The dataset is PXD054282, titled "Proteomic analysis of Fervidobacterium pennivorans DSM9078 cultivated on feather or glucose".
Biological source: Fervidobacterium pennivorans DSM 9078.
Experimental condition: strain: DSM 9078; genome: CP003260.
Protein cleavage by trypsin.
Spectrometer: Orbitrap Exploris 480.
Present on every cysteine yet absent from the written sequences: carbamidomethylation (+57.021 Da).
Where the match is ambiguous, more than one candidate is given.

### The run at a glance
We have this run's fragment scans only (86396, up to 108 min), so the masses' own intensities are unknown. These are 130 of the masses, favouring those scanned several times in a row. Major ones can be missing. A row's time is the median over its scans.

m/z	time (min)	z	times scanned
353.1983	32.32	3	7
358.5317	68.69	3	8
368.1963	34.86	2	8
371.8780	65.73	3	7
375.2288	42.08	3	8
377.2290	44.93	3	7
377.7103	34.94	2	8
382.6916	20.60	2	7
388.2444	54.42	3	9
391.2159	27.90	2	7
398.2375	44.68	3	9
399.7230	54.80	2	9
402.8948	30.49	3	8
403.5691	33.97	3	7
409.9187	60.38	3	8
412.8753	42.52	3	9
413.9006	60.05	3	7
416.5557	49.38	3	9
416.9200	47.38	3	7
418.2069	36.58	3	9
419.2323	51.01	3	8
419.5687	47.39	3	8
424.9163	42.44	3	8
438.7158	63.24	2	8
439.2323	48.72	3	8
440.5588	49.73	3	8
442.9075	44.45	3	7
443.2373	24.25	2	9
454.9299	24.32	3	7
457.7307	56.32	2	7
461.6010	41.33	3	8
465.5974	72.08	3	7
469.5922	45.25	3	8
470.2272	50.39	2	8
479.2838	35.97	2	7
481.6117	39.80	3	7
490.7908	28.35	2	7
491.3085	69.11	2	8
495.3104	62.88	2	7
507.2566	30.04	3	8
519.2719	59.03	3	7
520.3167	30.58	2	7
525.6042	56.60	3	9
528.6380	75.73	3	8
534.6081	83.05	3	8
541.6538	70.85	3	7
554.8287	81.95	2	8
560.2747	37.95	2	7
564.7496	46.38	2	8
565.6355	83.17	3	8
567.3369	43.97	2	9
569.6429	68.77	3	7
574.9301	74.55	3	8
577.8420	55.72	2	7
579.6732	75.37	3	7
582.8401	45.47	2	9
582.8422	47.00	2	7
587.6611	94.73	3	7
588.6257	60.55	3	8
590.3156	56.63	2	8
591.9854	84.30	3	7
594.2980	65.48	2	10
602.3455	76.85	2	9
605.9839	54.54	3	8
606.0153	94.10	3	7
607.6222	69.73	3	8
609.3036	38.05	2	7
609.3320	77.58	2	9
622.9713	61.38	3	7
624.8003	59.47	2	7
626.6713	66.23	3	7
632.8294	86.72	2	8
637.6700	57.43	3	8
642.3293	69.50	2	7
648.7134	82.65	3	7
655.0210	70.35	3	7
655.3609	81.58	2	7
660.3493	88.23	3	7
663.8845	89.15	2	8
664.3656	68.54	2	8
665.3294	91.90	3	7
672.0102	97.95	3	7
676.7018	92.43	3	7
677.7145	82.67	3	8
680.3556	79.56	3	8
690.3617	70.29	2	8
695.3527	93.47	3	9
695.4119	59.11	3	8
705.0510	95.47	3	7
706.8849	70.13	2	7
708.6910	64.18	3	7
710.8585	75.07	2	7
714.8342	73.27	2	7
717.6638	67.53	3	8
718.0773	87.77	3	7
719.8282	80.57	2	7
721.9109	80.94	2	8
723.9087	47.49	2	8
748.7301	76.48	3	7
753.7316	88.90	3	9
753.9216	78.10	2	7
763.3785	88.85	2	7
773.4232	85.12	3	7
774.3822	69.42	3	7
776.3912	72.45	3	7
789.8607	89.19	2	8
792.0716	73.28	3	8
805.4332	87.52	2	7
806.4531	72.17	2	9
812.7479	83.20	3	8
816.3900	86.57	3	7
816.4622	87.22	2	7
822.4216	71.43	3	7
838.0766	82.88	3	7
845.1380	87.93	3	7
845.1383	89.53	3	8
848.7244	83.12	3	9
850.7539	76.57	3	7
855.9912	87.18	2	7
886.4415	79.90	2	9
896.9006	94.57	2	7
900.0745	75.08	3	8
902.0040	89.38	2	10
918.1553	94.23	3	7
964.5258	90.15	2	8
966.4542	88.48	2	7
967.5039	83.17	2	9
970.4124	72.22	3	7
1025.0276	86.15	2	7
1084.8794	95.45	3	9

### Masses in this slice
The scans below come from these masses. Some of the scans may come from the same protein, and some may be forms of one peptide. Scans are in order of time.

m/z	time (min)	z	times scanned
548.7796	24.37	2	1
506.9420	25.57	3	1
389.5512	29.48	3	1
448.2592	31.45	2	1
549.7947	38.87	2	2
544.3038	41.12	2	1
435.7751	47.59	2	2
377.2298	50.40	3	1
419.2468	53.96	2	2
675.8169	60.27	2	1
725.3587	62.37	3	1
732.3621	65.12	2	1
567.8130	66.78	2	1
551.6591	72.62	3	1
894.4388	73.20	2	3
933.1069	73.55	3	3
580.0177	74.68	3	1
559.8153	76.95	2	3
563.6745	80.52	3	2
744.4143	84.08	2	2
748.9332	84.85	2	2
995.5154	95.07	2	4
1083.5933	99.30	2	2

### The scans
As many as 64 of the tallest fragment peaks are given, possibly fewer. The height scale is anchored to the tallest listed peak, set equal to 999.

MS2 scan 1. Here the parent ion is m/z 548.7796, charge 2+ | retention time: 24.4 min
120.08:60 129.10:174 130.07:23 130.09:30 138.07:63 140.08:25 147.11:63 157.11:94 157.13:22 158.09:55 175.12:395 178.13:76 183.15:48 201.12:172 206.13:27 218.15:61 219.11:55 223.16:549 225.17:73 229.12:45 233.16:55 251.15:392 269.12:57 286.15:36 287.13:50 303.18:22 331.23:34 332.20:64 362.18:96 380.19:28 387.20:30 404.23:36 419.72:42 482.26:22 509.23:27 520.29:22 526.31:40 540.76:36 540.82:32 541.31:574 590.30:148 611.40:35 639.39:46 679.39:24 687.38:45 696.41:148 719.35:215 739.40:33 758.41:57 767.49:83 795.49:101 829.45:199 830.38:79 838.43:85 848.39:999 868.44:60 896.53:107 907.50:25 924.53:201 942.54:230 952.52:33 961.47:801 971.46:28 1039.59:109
Fragment matches: y1 +K at 147.11 | y4 +TFS at 482.26 | y6 +EK at 739.40 | y7 +E at 868.44 | b2 +DL at 229.12 | y1-H2O at 129.10 | y1-NH3 at 130.09 | a2 at 201.12 | immonium F at 120.08
Best match: DLEEKTFSK, probability 0.90
Probably mixed in: HLEEWTQR/2 at m/z 549.77, with y1 at 175.12 | b2 at 251.15 | y2 at 303.18 | b3 at 380.19 | y3 at 404.23 | y4 at 590.30 | y5 at 719.35 | y6 at 848.39 | y7 at 961.47

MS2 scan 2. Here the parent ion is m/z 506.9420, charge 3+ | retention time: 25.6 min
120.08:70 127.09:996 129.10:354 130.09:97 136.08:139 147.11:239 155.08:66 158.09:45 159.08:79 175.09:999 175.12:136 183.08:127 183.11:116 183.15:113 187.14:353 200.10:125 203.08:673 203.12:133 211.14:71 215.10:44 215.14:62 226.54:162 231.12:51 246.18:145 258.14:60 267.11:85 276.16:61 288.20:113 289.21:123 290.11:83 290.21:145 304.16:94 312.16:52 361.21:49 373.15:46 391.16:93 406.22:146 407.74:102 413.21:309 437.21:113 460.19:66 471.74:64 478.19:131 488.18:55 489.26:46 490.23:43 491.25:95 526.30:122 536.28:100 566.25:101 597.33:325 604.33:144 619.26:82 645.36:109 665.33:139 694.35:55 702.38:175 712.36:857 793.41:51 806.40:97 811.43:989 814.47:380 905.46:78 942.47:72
Fragment matches: y1 +K at 147.11 | y8 at 806.40 | y9 +V at 905.46 | b2 +TL at 215.14 | y1-H2O at 129.10 | y1-NH3 at 130.09 | b3-NH3 at 312.16 | b6-NH3 at 597.33 | a2 at 187.14
Best match: TLNATIVNGDGTSKK, probability 0.65
Probably mixed in: AMVDALHEK/2 at m/z 507.26, with b2 at 203.08 | y2 at 276.16 | y3 at 413.21 | y4 at 526.30 | y6 at 712.36 | y7 at 811.43 | y8 at 942.47

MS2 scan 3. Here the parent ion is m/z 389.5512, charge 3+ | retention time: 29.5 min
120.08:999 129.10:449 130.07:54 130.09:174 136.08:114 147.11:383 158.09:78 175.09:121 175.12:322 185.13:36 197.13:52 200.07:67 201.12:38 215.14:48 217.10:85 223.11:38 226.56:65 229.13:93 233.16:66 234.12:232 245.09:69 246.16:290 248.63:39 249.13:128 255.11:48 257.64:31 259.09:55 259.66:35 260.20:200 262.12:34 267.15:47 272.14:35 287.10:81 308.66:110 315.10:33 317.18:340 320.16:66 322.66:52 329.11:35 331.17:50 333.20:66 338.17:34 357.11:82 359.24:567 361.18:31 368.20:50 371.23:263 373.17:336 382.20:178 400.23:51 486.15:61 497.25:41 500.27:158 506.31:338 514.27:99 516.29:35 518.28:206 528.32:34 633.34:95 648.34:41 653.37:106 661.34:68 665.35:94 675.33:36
Fragment matches: y1 +R at 175.12 | y2 +A at 246.16 | y3 +I at 359.24 | y4 +F at 506.31 | y5 +F at 653.37 | b2 +DR at 272.14 | b3 +K at 400.23 | b4 +N at 514.27 | b4 2+ at 257.64 | b5 +F at 661.34 | b5 2+ at 331.17 | y1-NH3 at 158.09 | y2-NH3 at 229.13 | b2-NH3 at 255.11 | b4-NH3 at 497.25 | b4-H2O 2+ at 248.63 | b4-NH3 2+ at 249.13 | b5-NH3 2+ at 322.66 | a5 at 633.34 | internal-IA at 185.13 | internal-NF-CO at 234.12 | internal-NF at 262.12 | immonium F at 120.08
Best match: DRKNFFIAR, probability 0.99

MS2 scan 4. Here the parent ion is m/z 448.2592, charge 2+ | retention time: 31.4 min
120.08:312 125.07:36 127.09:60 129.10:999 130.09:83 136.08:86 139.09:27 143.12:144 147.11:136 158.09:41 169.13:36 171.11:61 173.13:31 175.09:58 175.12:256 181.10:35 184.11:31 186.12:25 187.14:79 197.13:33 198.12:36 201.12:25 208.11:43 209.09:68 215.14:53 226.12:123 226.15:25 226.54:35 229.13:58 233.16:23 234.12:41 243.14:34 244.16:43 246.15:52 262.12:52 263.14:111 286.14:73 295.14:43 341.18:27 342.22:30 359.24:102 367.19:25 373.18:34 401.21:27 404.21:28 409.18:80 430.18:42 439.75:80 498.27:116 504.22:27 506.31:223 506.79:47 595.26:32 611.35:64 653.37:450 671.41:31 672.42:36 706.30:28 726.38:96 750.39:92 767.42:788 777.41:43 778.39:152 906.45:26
Against scan 3, the neutral mass is about 271.13 Da lighter. The peaks in common include that scan's y1, y2, y3, y4 and y5. Moved by the same mass: scan 3's b4 to 243.14 (b2 here).
Fragment matches: y1 +R at 175.12 | y2 +A at 246.15 | y3 +I at 359.24 | y4 +F at 506.31 | y5 +F at 653.37 | y6 +N at 767.42 | b2 +KN at 243.14 | y1-NH3 at 158.09 | y2-NH3 at 229.13 | y3-NH3 at 342.22 | y6-NH3 at 750.39 | b2-NH3 at 226.12 | b3-NH3 at 373.18 | p-NH3 2+ at 439.75 | internal-NF-CO at 234.12 | internal-NF at 262.12 | internal-FF at 295.14 | internal-NFF at 409.18 | immonium F at 120.08
Best match: KNFFIAR, probability 0.99

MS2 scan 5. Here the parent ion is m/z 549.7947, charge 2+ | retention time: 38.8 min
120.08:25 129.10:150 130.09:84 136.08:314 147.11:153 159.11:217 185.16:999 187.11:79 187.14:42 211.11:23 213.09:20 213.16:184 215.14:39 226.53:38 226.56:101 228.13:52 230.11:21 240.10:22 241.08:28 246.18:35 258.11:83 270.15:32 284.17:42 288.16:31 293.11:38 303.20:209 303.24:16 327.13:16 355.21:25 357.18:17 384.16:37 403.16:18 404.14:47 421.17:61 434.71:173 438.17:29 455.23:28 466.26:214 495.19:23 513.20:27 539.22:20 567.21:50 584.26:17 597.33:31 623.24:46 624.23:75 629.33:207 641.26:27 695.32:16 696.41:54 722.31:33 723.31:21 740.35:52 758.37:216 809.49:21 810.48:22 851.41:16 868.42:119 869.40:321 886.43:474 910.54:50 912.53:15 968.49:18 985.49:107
Fragment matches: y1 +K at 147.11 | y2 +V at 246.18 | y3 +G at 303.20 | y4 +Y at 466.26 | y5 +Y at 629.33 | y6 +E at 758.37 | y7 +Q at 886.43 | y8 +V at 985.49 | b2 +LV at 213.16 | y1-H2O at 129.10 | y1-NH3 at 130.09 | y7-H2O at 868.42 | y7-NH3 at 869.40 | y7-H2O 2+ at 434.71 | a2 at 185.16 | internal-VQ at 228.13 | internal-QE-CO at 230.11 | internal-QE-H2O at 240.10 | internal-QE at 258.11 | internal-EY at 293.11 | internal-YY at 327.13 | internal-VQE at 357.18 | internal-YYG at 384.16 | internal-QEY-H2O at 403.16 | internal-QEY at 421.17 | internal-EYYG at 513.20 | immonium Y at 136.08
Best match: LVQEYYGVK, probability 0.99

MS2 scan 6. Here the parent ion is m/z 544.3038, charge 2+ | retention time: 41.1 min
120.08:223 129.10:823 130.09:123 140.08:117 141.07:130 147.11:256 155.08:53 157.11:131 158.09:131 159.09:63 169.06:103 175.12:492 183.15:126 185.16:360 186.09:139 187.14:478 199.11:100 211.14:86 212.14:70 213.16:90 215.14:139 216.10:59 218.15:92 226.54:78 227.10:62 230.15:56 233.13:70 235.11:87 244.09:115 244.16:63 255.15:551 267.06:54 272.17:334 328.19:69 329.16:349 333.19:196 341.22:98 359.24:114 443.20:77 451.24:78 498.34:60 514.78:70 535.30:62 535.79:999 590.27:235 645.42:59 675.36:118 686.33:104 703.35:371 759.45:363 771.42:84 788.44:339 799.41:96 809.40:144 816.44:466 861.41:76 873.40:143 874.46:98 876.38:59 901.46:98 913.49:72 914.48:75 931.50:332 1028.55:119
Fragment matches: y1 +R at 175.12 | y2 +P at 272.17 | y4 +LI at 498.34 | y6 +NF at 759.45 | y8 +GD at 931.50 | b3 +RGD at 329.16 | b4 +N at 443.20 | b5 +F at 590.27 | b6 +L at 703.35 | b7 +I at 816.44 | b8 +P at 913.49 | y1-H2O at 157.11 | y1-NH3 at 158.09 | y2-NH3 at 255.15 | y8-NH3 at 914.48 | b6-NH3 at 686.33 | b7-NH3 at 799.41 | a6 at 675.36 | a7 at 788.44 | p-H2O 2+ at 535.30 | p-NH3 2+ at 535.79 | internal-IP-CO at 183.15 | internal-IP at 211.14 | immonium F at 120.08
Best match: RGDNFLIPR, probability 0.99

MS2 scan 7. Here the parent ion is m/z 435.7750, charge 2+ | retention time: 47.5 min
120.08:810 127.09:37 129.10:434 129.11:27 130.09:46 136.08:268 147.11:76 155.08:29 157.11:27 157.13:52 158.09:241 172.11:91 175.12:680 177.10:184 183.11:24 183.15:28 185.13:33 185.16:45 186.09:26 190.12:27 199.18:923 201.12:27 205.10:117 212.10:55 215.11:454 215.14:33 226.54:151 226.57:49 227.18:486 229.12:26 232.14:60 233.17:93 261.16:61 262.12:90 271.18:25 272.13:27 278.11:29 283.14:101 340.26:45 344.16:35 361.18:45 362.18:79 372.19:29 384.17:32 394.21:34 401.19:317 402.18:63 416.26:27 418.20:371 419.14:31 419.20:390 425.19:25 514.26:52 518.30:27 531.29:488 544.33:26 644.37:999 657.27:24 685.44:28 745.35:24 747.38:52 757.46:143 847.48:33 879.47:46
Fragment matches: y1 +R at 175.12 | y3 +GE at 361.18 | y4 +G at 418.20 | y5 +I at 531.29 | y6 +I at 644.37 | y7 +I at 757.46 | b2 +II at 227.18 | b3 +I at 340.26 | y1-H2O at 157.11 | y1-NH3 at 158.09 | y3-NH3 at 344.16 | y5-NH3 at 514.26 | a2 at 199.18 | immonium R at 129.11
Best match: IIIIGGER, probability 0.95

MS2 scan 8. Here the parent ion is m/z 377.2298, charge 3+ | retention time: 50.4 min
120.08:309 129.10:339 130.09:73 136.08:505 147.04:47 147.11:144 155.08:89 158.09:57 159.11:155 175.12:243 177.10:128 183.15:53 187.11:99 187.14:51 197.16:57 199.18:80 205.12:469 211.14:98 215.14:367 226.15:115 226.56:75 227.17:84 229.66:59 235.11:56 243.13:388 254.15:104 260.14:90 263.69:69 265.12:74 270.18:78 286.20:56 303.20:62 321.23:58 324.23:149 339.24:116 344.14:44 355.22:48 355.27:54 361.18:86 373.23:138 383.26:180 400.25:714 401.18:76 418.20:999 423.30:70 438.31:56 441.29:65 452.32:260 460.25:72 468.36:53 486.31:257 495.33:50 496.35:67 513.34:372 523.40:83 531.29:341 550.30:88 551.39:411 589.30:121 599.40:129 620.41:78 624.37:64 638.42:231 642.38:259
Compared with scan 7, this peptide measures about 259.13 Da heavier. The peaks in common include scan 7's y1, y3, y4 and y5. Moved by the same mass: scan 7's b2 to 486.31 (b4 here), b3 to 599.40 (b5 here).
Fragment matches: y1 +R at 175.12 | y3 +GE at 361.18 | y4 +G at 418.20 | y5 +I at 531.29 | b2 +MK at 260.14 | b3 +I at 373.23 | b4 +I at 486.31 | b5 +I at 599.40 | y1-NH3 at 158.09 | y4-NH3 at 401.18 | b3-H2O at 355.22 | internal-KII at 355.27 | internal-KIII at 468.36
Best match: MKIIIIGGER, probability 0.99

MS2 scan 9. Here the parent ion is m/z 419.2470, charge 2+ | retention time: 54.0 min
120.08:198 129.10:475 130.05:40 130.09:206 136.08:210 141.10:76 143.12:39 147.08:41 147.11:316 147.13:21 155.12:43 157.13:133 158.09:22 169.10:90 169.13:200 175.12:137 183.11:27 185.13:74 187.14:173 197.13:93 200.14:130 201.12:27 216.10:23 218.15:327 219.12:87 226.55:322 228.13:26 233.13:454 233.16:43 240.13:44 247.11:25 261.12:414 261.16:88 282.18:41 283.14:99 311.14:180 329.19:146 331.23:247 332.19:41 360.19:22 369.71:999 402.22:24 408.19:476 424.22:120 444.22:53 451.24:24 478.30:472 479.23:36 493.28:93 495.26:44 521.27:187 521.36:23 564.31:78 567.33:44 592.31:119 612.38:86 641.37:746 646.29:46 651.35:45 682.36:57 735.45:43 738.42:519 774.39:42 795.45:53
Fragment matches: y1 +K at 147.11 | y2 +A at 218.15 | y3 +L at 331.23 | y4 +F at 478.30 | y5 +Y at 641.37 | y6 +P at 738.42 | y6 2+ at 369.71 | b2 +VP at 197.13 | b3 +Y at 360.19 | y1-H2O at 129.10 | y1-NH3 at 130.09 | y2-H2O at 200.14 | y2-NH3 at 201.12 | a2 at 169.13 | a3 at 332.19 | internal-LA-CO at 157.13 | internal-LA at 185.13 | internal-PY-CO at 233.13 | internal-PY at 261.12 | internal-FL at 261.16 | internal-YF-CO at 283.14 | internal-YF at 311.14 | internal-PYF at 408.19 | internal-YFL at 424.22 | internal-YFLA at 495.26 | internal-PYFL at 521.27 | internal-PYFLA at 592.31 | immonium F at 120.08 | immonium Y at 136.08
Best match: VPYFLAK, probability 0.99

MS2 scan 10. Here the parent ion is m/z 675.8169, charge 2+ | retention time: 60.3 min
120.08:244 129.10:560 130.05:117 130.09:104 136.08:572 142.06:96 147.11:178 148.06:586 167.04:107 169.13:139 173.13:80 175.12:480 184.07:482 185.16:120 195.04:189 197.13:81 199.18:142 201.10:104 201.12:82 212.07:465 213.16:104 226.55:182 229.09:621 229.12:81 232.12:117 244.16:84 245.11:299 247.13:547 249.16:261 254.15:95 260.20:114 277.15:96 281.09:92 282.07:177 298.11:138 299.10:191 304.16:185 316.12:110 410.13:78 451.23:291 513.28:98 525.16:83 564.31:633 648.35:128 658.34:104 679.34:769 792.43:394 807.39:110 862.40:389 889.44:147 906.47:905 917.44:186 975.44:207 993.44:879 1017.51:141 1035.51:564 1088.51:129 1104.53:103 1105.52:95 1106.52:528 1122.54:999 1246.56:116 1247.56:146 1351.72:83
Fragment matches: y1 +R at 175.12 | y2 +E at 304.16 | y3 +F at 451.23 | y4 +L at 564.31 | y5 +D at 679.34 | y6 +L at 792.43 | y7 +N at 906.47 | y8 +E at 1035.51 | y9 +S at 1122.54 | b2 +NN at 229.09 | b3 +S at 316.12 | y7-NH3 at 889.44 | y8-H2O at 1017.51 | y9-H2O at 1104.53 | y9-NH3 at 1105.52 | b2-NH3 at 212.07 | b3-H2O at 298.11 | b3-NH3 at 299.10 | a2 at 201.10 | internal-LD-CO at 201.12 | internal-LD at 229.12 | immonium F at 120.08
Best match: NNSENLDLFER, probability 0.99

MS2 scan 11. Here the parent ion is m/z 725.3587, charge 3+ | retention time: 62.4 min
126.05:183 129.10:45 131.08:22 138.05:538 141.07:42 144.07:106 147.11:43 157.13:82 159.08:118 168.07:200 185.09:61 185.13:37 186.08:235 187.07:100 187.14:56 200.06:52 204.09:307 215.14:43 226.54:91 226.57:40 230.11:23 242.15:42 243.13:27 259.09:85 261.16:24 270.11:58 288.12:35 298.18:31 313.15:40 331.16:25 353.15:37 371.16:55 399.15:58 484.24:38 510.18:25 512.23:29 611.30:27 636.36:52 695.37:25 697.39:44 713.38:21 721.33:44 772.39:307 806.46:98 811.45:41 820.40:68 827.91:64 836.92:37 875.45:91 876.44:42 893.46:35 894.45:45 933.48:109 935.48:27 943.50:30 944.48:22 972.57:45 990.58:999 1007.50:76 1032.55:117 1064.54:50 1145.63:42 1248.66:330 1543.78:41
Fragment matches: y1 +K at 147.11 | y5 at 721.33 | y6 +V at 820.40 | y7 +L at 933.48 | y8 +V at 1032.55 | y9 +I at 1145.63 | y11 2+ +DE at 695.37 | y13 +PG at 1543.78 | y13 2+ at 772.39 | y14 2+ +E at 836.92 | y15 2+ +L at 893.46 | b2 +GE at 187.07 | b3 +T at 288.12 | y1-H2O at 129.10 | y14-H2O 2+ at 827.91 | y16-NH3 2+ at 935.48 | b3-H2O at 270.11 | b4-H2O at 371.16 | b5-H2O at 484.24 | b16-H2O 2+ at 876.44 | a2 at 159.08 | internal-EPGD at 399.15 | internal-PGDEI at 512.23 | internal-PGDEIV at 611.30
Best match: GETTLEPGDEIVLVCREEK, probability 0.99

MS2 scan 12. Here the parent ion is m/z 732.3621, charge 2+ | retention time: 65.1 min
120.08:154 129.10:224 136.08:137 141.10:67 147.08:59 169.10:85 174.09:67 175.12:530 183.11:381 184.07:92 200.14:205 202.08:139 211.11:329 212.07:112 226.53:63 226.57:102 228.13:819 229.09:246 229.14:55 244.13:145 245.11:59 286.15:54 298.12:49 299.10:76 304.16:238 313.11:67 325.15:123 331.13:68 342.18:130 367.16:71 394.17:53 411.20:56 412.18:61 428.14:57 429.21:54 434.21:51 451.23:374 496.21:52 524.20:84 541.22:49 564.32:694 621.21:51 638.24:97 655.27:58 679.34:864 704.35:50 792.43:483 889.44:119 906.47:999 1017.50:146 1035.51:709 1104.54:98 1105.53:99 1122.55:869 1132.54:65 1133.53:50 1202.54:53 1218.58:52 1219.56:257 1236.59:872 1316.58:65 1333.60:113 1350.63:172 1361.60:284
Compared with scan 10, this peptide measures about 113.09 Da heavier. Recurring here: scan 10's y2, y3, y4, y5, y6, y7, y8 and y9. Shifted by that mass: scan 10's b2 to 342.18 (b3 here), b3 to 429.21 (b4 here).
Fragment matches: y1 +R at 175.12 | y2 +E at 304.16 | y3 +F at 451.23 | y4 +L at 564.32 | y5 +D at 679.34 | y6 +L at 792.43 | y7 +N at 906.47 | y8 +E at 1035.51 | y9 +S at 1122.55 | y10 +N at 1236.59 | y11 +N at 1350.63 | b2 +LN at 228.13 | b3 +N at 342.18 | b4 +S at 429.21 | y2-H2O at 286.15 | y3-NH3 at 434.21 | y7-NH3 at 889.44 | y8-H2O at 1017.50 | y9-H2O at 1104.54 | y9-NH3 at 1105.53 | y10-H2O at 1218.58 | y10-NH3 at 1219.56 | y11-NH3 at 1333.60 | b2-NH3 at 211.11 | b3-NH3 at 325.15 | b4-H2O at 411.20 | b4-NH3 at 412.18 | b5-NH3 at 541.22 | b6-NH3 at 655.27 | a2 at 200.14 | internal-NS-CO at 174.09 | internal-NS-H2O at 184.07 | internal-NS at 202.08 | internal-NN at 229.09 | internal-NSE-H2O at 313.11 | internal-NSE at 331.13 | immonium F at 120.08
Best match: LNNSENLDLFER, probability 0.99

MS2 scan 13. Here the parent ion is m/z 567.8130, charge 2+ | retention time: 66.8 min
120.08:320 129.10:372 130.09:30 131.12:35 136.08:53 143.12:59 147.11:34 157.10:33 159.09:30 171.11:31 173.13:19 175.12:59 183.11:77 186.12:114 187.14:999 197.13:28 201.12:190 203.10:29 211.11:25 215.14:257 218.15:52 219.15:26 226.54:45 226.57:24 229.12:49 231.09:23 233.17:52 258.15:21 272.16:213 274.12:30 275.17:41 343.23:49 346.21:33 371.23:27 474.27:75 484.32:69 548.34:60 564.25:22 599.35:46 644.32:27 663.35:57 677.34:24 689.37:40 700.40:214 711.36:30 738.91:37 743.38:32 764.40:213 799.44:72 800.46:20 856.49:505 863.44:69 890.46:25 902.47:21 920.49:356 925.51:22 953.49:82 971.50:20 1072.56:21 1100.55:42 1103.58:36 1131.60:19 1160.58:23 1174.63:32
Fragment matches: y1 +R at 175.12 | y5 at 663.35 | y6 +T at 764.40 | y8 +GV at 920.49 | b2 +TL at 215.14 | b3 +G at 272.16 | y4-CH4SO at 484.32 | y5-CH4SO at 599.35 | y6-CH4SO at 700.40 | y8-CH4SO at 856.49 | y8-H2O at 902.47 | b2-H2O at 197.13 | a2 at 187.14 | internal-GV-CO at 129.10 | internal-LG-CO at 143.12 | internal-GV at 157.10 | internal-LG at 171.11 | internal-VT-CO at 173.13 | internal-VT-H2O at 183.11 | internal-VT at 201.12 | internal-DL at 229.12 | internal-GVT at 258.15
Best match: TLGVTDLIM[Oxidation]R, probability 0.99

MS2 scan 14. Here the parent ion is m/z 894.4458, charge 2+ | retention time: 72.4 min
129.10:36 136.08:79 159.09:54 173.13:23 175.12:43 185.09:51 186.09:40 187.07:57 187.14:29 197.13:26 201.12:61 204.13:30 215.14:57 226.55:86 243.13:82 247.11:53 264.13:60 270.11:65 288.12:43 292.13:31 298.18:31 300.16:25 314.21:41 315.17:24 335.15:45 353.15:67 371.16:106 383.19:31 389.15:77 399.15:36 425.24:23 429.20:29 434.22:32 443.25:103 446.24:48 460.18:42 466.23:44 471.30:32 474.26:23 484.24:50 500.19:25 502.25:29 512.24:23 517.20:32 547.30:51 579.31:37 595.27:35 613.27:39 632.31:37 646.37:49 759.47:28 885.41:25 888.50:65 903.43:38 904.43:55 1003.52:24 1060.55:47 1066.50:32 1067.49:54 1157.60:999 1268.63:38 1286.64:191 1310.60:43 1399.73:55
Compared with scan 11, this peptide measures about 386.18 Da lighter. The peaks in common include scan 11's b2 and b3. Shifted by that mass: that scan's y5 to 335.15 (y2 here), y6 to 434.22 (y3 here), y7 to 547.30 (y4 here), y8 to 646.37 (y5 here), y9 to 759.47 (y6 here).
Fragment matches: y1 +R at 175.12 | y2 +C at 335.15 | y3 +V at 434.22 | y4 +L at 547.30 | y5 +V at 646.37 | y6 +I at 759.47 | y7 +E at 888.50 | y8 +D at 1003.52 | y9 +G at 1060.55 | y10 +P at 1157.60 | y10 2+ at 579.31 | y11 +E at 1286.64 | y12 +L at 1399.73 | b2 +GE at 187.07 | b3 +T at 288.12 | b5 +TL at 502.25 | y11-H2O at 1268.63 | b3-H2O at 270.11 | b4-H2O at 371.16 | b5-H2O at 484.24 | a5 at 474.26 | internal-TL-CO at 187.14 | internal-TL-H2O at 197.13 | internal-TL at 215.14 | internal-LE at 243.13 | internal-EPGD at 399.15 | internal-PGDEI at 512.24
Best match: GETTLEPGDEIVLVCR, probability 0.99
Probably mixed in: QYNAGWYGDVWNQGK/2 at m/z 893.40, with y2 at 204.13 | b2 at 292.13 | y4 at 446.24 | y5 at 632.31 | y8 at 903.43 | y9 at 1066.50

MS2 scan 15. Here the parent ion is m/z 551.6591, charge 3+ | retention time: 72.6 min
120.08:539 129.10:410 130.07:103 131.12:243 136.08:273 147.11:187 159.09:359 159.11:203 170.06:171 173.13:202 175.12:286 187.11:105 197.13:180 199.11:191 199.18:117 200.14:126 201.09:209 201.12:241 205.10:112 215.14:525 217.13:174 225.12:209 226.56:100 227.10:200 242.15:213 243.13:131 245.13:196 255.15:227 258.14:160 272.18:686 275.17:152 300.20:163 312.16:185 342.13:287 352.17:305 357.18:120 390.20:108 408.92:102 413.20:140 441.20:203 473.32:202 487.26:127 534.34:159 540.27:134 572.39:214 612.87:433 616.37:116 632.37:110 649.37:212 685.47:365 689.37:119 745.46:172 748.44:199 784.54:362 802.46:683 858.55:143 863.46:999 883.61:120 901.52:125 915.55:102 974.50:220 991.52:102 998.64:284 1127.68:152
Fragment matches: y1 +R at 175.12 | y4 +GIK at 473.32 | y5 +V at 572.39 | y6 +I at 685.47 | y7 +V at 784.54 | y8 +V at 883.61 | y9 +D at 998.64 | y10 +E at 1127.68 | y11 2+ +P at 612.87 | b2 +EL at 243.13 | b2-H2O at 225.12 | b3-H2O at 312.16 | a2 at 215.14 | internal-PED at 342.13 | internal-SVPE at 413.20 | internal-VPED at 441.20 | internal-PEDVV at 540.27
Best match: ELSVPEDVVIVGIKR, probability 0.50; ELSVPEDVVIVGLKR, probability 0.50
These differ only by I and L, which have the same mass.
Probably mixed in: WISVLIDQK/2 at m/z 551.32, with y1 at 147.11 | y2 at 275.17 | y3 at 390.20 | y5 at 616.37 | y7 at 802.46 | y8 at 915.55

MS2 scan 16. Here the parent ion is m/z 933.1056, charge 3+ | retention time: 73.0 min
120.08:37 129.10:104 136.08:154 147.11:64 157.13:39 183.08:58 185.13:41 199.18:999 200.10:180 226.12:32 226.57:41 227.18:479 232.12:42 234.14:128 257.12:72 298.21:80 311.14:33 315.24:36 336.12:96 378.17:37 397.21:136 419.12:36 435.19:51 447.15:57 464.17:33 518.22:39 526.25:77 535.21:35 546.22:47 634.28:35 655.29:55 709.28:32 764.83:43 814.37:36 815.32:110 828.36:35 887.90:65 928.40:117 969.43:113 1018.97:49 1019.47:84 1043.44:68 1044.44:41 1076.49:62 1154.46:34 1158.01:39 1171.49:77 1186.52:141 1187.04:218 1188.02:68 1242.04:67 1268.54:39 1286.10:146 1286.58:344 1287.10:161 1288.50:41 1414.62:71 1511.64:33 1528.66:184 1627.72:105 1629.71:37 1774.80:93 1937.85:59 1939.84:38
Fragment matches: y1 +K at 147.11 | y2 +S at 234.14 | y3 +Y at 397.21 | y4 +E at 526.25 | y5 +E at 655.29 | y6 +C at 815.32 | y7 +L at 928.40 | y9 +QD at 1171.49 | y11 +KD at 1414.62 | y12 +N at 1528.66 | y12 2+ at 764.83 | y13 +V at 1627.72 | y13 2+ at 814.37 | y14 +F at 1774.80 | y14 2+ at 887.90 | y15 +Y at 1937.85 | y15 2+ at 969.43 | y16 2+ +V at 1018.97 | y17 2+ +D at 1076.49 | y18 2+ +Y at 1158.01 | y19 2+ +G at 1186.52 | b2 +LI at 227.18 | b3 +A at 298.21 | y1-H2O at 129.10 | y9-NH3 at 1154.46 | y12-NH3 at 1511.64 | y20-NH3 2+ at 1242.04 | a2 at 199.18 | internal-IA-CO at 157.13 | internal-IA at 185.13 | internal-AQ at 200.10 | internal-AQG at 257.12 | internal-YF at 311.14 | internal-GYD at 336.12 | internal-YDV at 378.17 | internal-CEE at 419.12 | internal-GYDV at 435.19 | internal-QGYD at 464.17 | immonium F at 120.08 | immonium Y at 136.08 | y16 2+ iso1 at 1019.47
Best match: LIAQGYDVYFVNKDQDLCEEYSK, probability 0.99

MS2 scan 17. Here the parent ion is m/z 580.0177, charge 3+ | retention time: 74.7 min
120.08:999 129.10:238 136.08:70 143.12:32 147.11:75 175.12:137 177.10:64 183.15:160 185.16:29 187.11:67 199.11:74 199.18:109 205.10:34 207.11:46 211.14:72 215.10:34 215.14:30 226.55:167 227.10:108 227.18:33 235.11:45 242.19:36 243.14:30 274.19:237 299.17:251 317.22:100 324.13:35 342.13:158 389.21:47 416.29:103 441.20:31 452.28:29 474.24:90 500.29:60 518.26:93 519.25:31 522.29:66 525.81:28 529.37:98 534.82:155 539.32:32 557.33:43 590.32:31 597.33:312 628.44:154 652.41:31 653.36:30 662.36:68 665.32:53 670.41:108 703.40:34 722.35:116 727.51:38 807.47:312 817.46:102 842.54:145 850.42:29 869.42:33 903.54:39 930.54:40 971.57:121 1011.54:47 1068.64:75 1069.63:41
Fragment matches: y1 +K at 147.11 | y3 +GI at 317.22 | y4 +V at 416.29 | y5 +I at 529.37 | y6 +V at 628.44 | y7 +V at 727.51 | y8 +D at 842.54 | y9 +E at 971.57 | y10 +P at 1068.64 | y10 2+ at 534.82 | b2 +IK at 242.19 | b6 at 670.41 | b9 +PED at 1011.54 | y1-H2O at 129.10 | y10-H2O 2+ at 525.81 | b6-H2O at 652.41 | internal-PED at 342.13 | internal-VPED at 441.20
Best match: IKELSVPEDVVIVGIK, probability 0.50; IKELSVPEDVVIVGLK, probability 0.50
These differ only by I and L, which have the same mass.
Probably mixed in: TGKVGFIGGIPIPPVER/3 at m/z 579.67, with y1 at 175.12 | y5 at 597.33 | y7 at 807.47 | b9 at 817.46 | b10 at 930.54

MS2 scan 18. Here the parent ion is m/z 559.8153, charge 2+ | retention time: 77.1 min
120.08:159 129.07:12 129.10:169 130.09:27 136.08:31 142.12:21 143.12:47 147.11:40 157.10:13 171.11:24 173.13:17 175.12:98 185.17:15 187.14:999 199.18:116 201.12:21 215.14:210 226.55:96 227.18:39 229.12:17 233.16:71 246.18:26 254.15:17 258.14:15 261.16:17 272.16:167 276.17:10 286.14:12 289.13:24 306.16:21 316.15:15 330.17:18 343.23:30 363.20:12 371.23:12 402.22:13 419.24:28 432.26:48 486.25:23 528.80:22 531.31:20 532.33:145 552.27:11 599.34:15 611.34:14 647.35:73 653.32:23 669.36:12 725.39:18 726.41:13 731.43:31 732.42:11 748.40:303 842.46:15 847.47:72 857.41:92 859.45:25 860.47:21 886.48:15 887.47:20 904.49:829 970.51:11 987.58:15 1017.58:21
Relative to scan 13, the neutral mass is about 16.00 Da lighter. Shared peaks include that scan's b2, b3 and y1. Shifted by that mass: scan 13's y5 to 647.35, y6 to 748.40, y8 to 904.49.
Fragment matches: y1 +R at 175.12 | y2 +M at 306.16 | y3 +I at 419.24 | y4 +L at 532.33 | y5 +D at 647.35 | y6 +T at 748.40 | y7 +V at 847.47 | y8 +G at 904.49 | y9 +L at 1017.58 | b2 +TL at 215.14 | b3 +G at 272.16 | b4 +V at 371.23 | y2-NH3 at 289.13 | y3-NH3 at 402.22 | y8-H2O at 886.48 | y8-NH3 at 887.47 | b3-H2O at 254.15 | a2 at 187.14 | a4 at 343.23 | internal-GV-CO at 129.10 | internal-LG-CO at 143.12 | internal-GV at 157.10 | internal-LG at 171.11 | internal-VT-CO at 173.13 | internal-LI-CO at 199.18 | internal-VT at 201.12 | internal-LI at 227.18 | internal-DL at 229.12 | internal-GVT at 258.14 | internal-VTD at 316.15 | internal-TDL at 330.17
Best match: TLGVTDLIMR, probability 0.99

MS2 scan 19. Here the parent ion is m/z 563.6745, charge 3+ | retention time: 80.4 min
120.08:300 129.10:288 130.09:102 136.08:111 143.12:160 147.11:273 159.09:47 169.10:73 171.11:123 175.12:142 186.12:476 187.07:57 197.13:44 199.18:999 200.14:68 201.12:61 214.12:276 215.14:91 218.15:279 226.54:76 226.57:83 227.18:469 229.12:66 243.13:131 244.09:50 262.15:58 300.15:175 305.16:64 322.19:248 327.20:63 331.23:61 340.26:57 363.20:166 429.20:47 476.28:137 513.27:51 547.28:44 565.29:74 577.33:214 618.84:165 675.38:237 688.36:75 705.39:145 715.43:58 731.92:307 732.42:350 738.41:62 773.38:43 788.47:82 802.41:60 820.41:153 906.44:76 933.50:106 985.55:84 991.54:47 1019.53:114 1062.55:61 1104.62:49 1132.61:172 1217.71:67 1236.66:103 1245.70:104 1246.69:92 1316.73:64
Compared with scan 7, this peptide measures about 818.47 Da heavier. Shared peaks include scan 7's b2 and b3. Moved by the same mass: that scan's y4 to 1236.66 (y11 here).
Fragment matches: y1 +K at 147.11 | y2 +A at 218.15 | y3 +L at 331.23 | y6 +PYF at 738.41 | y11 at 1236.66 | y11 2+ at 618.84 | y12 2+ +I at 675.38 | y13 2+ +I at 731.92 | y14 2+ +I at 788.47 | b2 +II at 227.18 | b3 +I at 340.26 | y1-H2O at 129.10 | y1-NH3 at 130.09 | y2-H2O at 200.14 | y2-NH3 at 201.12 | y9-H2O at 1104.62 | a2 at 199.18 | internal-IG-CO at 143.12 | internal-IG at 171.11 | internal-GE at 187.07 | internal-VP at 197.13 | internal-GGE at 244.09 | immonium F at 120.08 | immonium Y at 136.08 | y13 2+ iso1 at 732.42
Best match: IIIIGGERVPYFLAK, probability 0.99

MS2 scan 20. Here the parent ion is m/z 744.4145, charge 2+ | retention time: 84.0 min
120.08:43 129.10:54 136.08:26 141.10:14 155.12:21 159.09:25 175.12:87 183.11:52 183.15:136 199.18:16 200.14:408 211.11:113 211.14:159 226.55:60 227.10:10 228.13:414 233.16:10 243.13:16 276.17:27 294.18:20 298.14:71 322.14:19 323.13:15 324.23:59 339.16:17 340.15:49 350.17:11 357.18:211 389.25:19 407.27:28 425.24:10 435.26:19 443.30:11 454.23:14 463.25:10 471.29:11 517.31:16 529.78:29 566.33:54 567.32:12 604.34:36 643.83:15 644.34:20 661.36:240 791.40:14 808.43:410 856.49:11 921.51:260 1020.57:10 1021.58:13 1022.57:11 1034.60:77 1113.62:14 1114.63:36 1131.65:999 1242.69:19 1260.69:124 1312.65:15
Fragment matches: y1 +R at 175.12 | y2 +T at 276.17 | y3 +I at 389.25 | y4 +Q at 517.31 | y5 +S at 604.34 | y6 +G at 661.36 | y7 +F at 808.43 | y8 +L at 921.51 | y9 +L at 1034.60 | y10 +P at 1131.65 | y10 2+ at 566.33 | y11 +E at 1260.69 | b2 +NL at 228.13 | b3 +E at 357.18 | b4 +P at 454.23 | y6-NH3 at 644.34 | y7-NH3 at 791.40 | y10-NH3 at 1114.63 | y11-H2O at 1242.69 | b2-NH3 at 211.11 | b3-H2O at 339.16 | b3-NH3 at 340.15 | a2 at 200.14 | internal-PL-CO at 183.15 | internal-PL at 211.14 | internal-EP at 227.10 | internal-LE at 243.13 | internal-PLL at 324.23 | internal-PLLF at 471.29 | immonium F at 120.08
Best match: NLEPLLFGSQITR, probability 0.50; NLEPLLFGSQLTR, probability 0.50
These differ only by I and L, which have the same mass.

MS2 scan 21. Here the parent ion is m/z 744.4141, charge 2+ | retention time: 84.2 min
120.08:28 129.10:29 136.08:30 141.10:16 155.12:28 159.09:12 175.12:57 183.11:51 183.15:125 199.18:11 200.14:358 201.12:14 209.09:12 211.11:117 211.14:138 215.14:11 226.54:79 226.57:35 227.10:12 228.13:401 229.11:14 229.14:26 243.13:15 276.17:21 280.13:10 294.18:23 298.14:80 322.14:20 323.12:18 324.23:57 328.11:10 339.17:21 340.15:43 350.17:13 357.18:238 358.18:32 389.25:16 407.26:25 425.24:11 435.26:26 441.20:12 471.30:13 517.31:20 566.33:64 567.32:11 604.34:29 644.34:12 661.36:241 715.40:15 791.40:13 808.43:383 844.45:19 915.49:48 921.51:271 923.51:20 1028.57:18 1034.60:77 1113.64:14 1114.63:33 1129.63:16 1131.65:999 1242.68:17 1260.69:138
Fragment matches: y1 +R at 175.12 | y2 +T at 276.17 | y3 +I at 389.25 | y4 +Q at 517.31 | y5 +S at 604.34 | y6 +G at 661.36 | y7 +F at 808.43 | y8 +L at 921.51 | y9 +L at 1034.60 | y10 +P at 1131.65 | y10 2+ at 566.33 | y11 +E at 1260.69 | b2 +NL at 228.13 | b3 +E at 357.18 | y6-NH3 at 644.34 | y7-NH3 at 791.40 | y10-H2O at 1113.64 | y10-NH3 at 1114.63 | y11-H2O at 1242.68 | b2-NH3 at 211.11 | b3-H2O at 339.17 | b3-NH3 at 340.15 | a2 at 200.14 | internal-PL-CO at 183.15 | internal-EP-H2O at 209.09 | internal-PL at 211.14 | internal-IT at 215.14 | internal-EP at 227.10 | internal-LE at 243.13 | internal-PLL at 324.23 | internal-PLLF at 471.30 | immonium F at 120.08
Best match: NLEPLLFGSQITR, probability 0.50; NLEPLLFGSQLTR, probability 0.50
These differ only by I and L, which have the same mass.
Probably mixed in: IDETLAEVEQALR/2 at m/z 743.89, with y7 at 844.45 | y8 at 915.49 | y9 at 1028.57 | y10 at 1129.63

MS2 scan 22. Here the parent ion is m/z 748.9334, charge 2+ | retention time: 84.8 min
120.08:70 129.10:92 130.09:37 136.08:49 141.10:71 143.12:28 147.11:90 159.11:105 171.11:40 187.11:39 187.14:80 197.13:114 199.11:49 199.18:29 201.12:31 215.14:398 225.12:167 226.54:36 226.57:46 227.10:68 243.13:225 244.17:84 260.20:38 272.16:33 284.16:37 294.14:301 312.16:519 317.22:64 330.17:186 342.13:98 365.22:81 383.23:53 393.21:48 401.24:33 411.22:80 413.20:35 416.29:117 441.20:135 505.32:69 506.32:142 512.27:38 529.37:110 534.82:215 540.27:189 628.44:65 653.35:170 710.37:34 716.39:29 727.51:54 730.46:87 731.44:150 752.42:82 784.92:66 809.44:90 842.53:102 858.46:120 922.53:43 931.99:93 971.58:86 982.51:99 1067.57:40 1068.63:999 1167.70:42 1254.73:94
Fragment matches: y1 +K at 147.11 | y2 +I at 260.20 | y3 +G at 317.22 | y4 +V at 416.29 | y5 +I at 529.37 | y6 +V at 628.44 | y7 +V at 727.51 | y8 +D at 842.53 | y9 +E at 971.58 | y10 +P at 1068.63 | y10 2+ at 534.82 | y11 +V at 1167.70 | y12 +S at 1254.73 | b2 +EL at 243.13 | b3 +S at 330.17 | y1-H2O at 129.10 | y1-NH3 at 130.09 | b2-H2O at 225.12 | b3-H2O at 312.16 | b4-H2O at 411.22 | a2 at 215.14 | internal-GI-CO at 143.12 | internal-SV-CO at 159.11 | internal-GI at 171.11 | internal-SV at 187.11 | internal-VP at 197.13 | internal-PE-CO at 199.11 | internal-LS at 201.12 | internal-PE at 227.10 | internal-SVP at 284.16 | internal-PED at 342.13 | internal-SVPE at 413.20 | internal-VPED at 441.20 | internal-PEDVV at 540.27 | internal-PEDVVI at 653.35
Best match: ELSVPEDVVIVGIK, probability 0.50; ELSVPEDVVIVGLK, probability 0.50
These differ only by I and L, which have the same mass.

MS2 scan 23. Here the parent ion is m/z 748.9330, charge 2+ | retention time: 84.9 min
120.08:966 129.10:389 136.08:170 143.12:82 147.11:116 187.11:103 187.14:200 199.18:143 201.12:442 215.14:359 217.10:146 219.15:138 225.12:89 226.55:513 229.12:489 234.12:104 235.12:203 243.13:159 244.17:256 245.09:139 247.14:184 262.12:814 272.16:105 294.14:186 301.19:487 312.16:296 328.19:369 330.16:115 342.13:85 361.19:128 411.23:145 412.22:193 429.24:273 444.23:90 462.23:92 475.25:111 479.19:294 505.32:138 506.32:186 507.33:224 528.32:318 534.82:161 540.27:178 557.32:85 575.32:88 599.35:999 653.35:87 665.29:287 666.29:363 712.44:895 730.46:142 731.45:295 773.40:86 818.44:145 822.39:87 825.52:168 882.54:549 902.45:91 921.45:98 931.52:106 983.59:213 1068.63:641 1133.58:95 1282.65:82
Fragment matches: y1 +K at 147.11 | y10 at 1068.63 | y10 2+ at 534.82 | b2 +EL at 243.13 | b3 +S at 330.16 | y1-H2O at 129.10 | b2-H2O at 225.12 | b3-H2O at 312.16 | a2 at 215.14
Best match: ELSVPEDVVIVGIK, probability 0.45; ELSVPEDVVIVGLK, probability 0.45
These differ only by I and L, which have the same mass.
Probably mixed in: FNVTLKDISDETGLIAVQGPK/3 at m/z 749.08, with y2 at 244.17 | b2 at 262.12 | y3 at 301.19 | b3 at 361.19 | y4 at 429.24 | b4 at 462.23 | y5 at 528.32 | b5 at 575.32 | y6 at 599.35 | y7 at 712.44 | b7 at 818.44 | y8 at 825.52 | y9 at 882.54 | b8 at 931.52 | y10 at 983.59 | b10 at 1133.58

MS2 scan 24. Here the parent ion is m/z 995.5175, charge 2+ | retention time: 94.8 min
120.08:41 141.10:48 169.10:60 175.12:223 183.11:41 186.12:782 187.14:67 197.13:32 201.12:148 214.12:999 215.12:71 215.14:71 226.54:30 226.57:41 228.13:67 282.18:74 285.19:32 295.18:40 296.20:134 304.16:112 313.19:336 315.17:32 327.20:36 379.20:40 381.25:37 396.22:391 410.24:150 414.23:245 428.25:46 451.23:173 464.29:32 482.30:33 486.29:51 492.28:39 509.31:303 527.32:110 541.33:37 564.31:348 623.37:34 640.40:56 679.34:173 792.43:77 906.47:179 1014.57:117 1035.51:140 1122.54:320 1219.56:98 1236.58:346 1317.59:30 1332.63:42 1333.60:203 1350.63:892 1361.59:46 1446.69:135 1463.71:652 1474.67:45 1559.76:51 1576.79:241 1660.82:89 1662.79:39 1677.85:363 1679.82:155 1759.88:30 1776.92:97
Relative to scan 12, the neutral mass is about 526.31 Da heavier. Recurring here: scan 12's y4, y5, y6, y7, y8, y9, y10 and y11.
Fragment matches: y1 +R at 175.12 | y2 +E at 304.16 | y3 +F at 451.23 | y4 +L at 564.31 | y5 +D at 679.34 | y6 +L at 792.43 | y7 +N at 906.47 | y8 +E at 1035.51 | y9 +S at 1122.54 | y10 +N at 1236.58 | y11 +N at 1350.63 | y12 +L at 1463.71 | y13 +L at 1576.79 | y14 +T at 1677.85 | y15 +V at 1776.92 | b2 +NV at 214.12 | b3 +V at 313.19 | b4 +T at 414.23 | b5 +L at 527.32 | b6 +L at 640.40 | y10-NH3 at 1219.56 | y11-NH3 at 1333.60 | y12-NH3 at 1446.69 | y13-NH3 at 1559.76 | y14-NH3 at 1660.82 | y15-NH3 at 1759.88 | b3-H2O at 295.18 | b4-H2O at 396.22 | b5-H2O at 509.31 | b6-NH3 at 623.37 | a2 at 186.12 | a3 at 285.19 | internal-VT-H2O at 183.11 | internal-TL-CO at 187.14 | internal-TL-H2O at 197.13 | internal-VT at 201.12 | internal-TL at 215.14 | internal-LN at 228.13 | immonium F at 120.08
Best match: NVVTLLNNSENLDLFER, probability 0.99

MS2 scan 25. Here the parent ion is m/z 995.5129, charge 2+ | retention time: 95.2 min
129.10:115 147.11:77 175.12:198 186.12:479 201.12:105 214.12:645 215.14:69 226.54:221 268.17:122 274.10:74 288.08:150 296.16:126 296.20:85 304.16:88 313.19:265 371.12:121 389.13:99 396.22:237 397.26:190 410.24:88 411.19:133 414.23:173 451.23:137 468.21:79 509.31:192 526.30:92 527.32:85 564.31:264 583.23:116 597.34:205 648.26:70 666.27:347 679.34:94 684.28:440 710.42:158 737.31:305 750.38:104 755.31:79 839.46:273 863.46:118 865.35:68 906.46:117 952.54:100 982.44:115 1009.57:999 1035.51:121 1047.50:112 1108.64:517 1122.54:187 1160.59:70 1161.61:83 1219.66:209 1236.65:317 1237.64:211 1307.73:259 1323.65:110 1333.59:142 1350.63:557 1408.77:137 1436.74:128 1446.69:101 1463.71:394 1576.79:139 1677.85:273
The same precursor as scan 24 and at about the same time. Recurring here: that scan's y5, y7, y8, y9, y11, y12, y13 and y14.
Fragment matches: y1 +R at 175.12 | y2 +E at 304.16 | y3 +F at 451.23 | y4 +L at 564.31 | y5 +D at 679.34 | y7 +NL at 906.46 | y8 +E at 1035.51 | y9 +S at 1122.54 | y11 +NN at 1350.63 | y12 +L at 1463.71 | y13 +L at 1576.79 | y14 +T at 1677.85 | b2 +NV at 214.12 | b3 +V at 313.19 | b4 +T at 414.23 | b5 +L at 527.32 | y11-NH3 at 1333.59 | y12-NH3 at 1446.69 | b3-NH3 at 296.16 | b4-H2O at 396.22 | b5-H2O at 509.31 | a2 at 186.12 | internal-VT at 201.12
Best match: NVVTLLNNSENLDLFER, probability 0.99

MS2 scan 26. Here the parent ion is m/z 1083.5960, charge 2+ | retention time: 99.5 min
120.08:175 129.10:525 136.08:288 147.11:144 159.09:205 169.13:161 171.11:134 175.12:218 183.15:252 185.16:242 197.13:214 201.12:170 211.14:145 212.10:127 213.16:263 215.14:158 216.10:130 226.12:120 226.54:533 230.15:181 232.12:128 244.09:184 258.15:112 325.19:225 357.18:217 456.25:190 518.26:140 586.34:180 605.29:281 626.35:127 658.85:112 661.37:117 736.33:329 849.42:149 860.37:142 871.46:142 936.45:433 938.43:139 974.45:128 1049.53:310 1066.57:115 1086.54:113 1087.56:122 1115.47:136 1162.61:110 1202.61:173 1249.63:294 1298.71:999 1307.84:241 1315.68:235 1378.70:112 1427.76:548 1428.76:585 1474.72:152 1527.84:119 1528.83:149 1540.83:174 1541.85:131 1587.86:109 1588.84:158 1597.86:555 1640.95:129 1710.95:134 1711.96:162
Fragment matches: y1 +R at 175.12 | y5 at 661.37 | y11 at 1298.71 | y12 +E at 1427.76 | y13 +I at 1540.83 | y14 +G at 1597.86 | y15 +L at 1710.95 | b2 +VL at 213.16 | b4 +DQ at 456.25 | b6 +LG at 626.35 | a2 at 185.16 | internal-LDQ at 357.18 | y12 iso1 at 1428.76 | y15 iso1 at 1711.96
Best match: VLDQLGIEPNDIVVLLMER, probability 0.90

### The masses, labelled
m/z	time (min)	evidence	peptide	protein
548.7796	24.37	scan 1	DLEEKTFSK	K+ transport system, NAD-binding component (H9UEQ9)
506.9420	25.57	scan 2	TLNATIVNGDGTSKK (uncertain)	K+ transport system, NAD-binding component (H9UEQ9), if the peptide is right
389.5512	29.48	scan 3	DRKNFFIAR	K+ transport system, NAD-binding component (H9UEQ9)
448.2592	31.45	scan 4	KNFFIAR	K+ transport system, NAD-binding component (H9UEQ9)
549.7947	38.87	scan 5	LVQEYYGVK	K+ transport system, NAD-binding component (H9UEQ9)
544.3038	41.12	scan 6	RGDNFLIPR	K+ transport system, NAD-binding component (H9UEQ9)
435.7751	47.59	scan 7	IIIIGGER	K+ transport system, NAD-binding component (H9UEQ9)
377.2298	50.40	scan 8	MKIIIIGGER	K+ transport system, NAD-binding component (H9UEQ9)
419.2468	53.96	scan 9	VPYFLAK	K+ transport system, NAD-binding component (H9UEQ9)
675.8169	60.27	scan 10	NNSENLDLFER	K+ transport system, NAD-binding component (H9UEQ9)
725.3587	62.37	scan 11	GETTLEPGDEIVLVCREEK	K+ transport system, NAD-binding component (H9UEQ9)
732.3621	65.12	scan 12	LNNSENLDLFER	K+ transport system, NAD-binding component (H9UEQ9)
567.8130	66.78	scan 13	TLGVTDLIM[Oxidation]R	K+ transport system, NAD-binding component (H9UEQ9)
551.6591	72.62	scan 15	ELSVPEDVVIVGIKR (I or L uncertain)	K+ transport system, NAD-binding component (H9UEQ9)
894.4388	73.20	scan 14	GETTLEPGDEIVLVCR	K+ transport system, NAD-binding component (H9UEQ9)
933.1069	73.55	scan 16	LIAQGYDVYFVNKDQDLCEEYSK	K+ transport system, NAD-binding component (H9UEQ9)
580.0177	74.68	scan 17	IKELSVPEDVVIVGIK (I or L uncertain)	K+ transport system, NAD-binding component (H9UEQ9)
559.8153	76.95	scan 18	TLGVTDLIMR	K+ transport system, NAD-binding component (H9UEQ9)
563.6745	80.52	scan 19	IIIIGGERVPYFLAK	K+ transport system, NAD-binding component (H9UEQ9)
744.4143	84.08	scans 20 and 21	NLEPLLFGSQITR (I or L uncertain)	K+ transport system, NAD-binding component (H9UEQ9)
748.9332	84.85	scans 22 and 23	ELSVPEDVVIVGIK (I or L uncertain)	K+ transport system, NAD-binding component (H9UEQ9)
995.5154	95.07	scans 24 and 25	NVVTLLNNSENLDLFER	K+ transport system, NAD-binding component (H9UEQ9)
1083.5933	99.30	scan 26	VLDQLGIEPNDIVVLLMER	K+ transport system, NAD-binding component (H9UEQ9)

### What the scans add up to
- Scans 1, 3, 4, 5, 6, 7, 8, 9, 10, 11, 12, 13, 14, 15, 16, 17, 18, 19, 20, 21, 22, 23, 24, 25 and 26: 21 peptides of K+ transport system, NAD-binding component (Ferpe_1953, H9UEQ9). These scans cover residues 1-17, 19-41, 57-110, 115-146 and 166-209 of its 219 residues. Scan 2 may belong here too.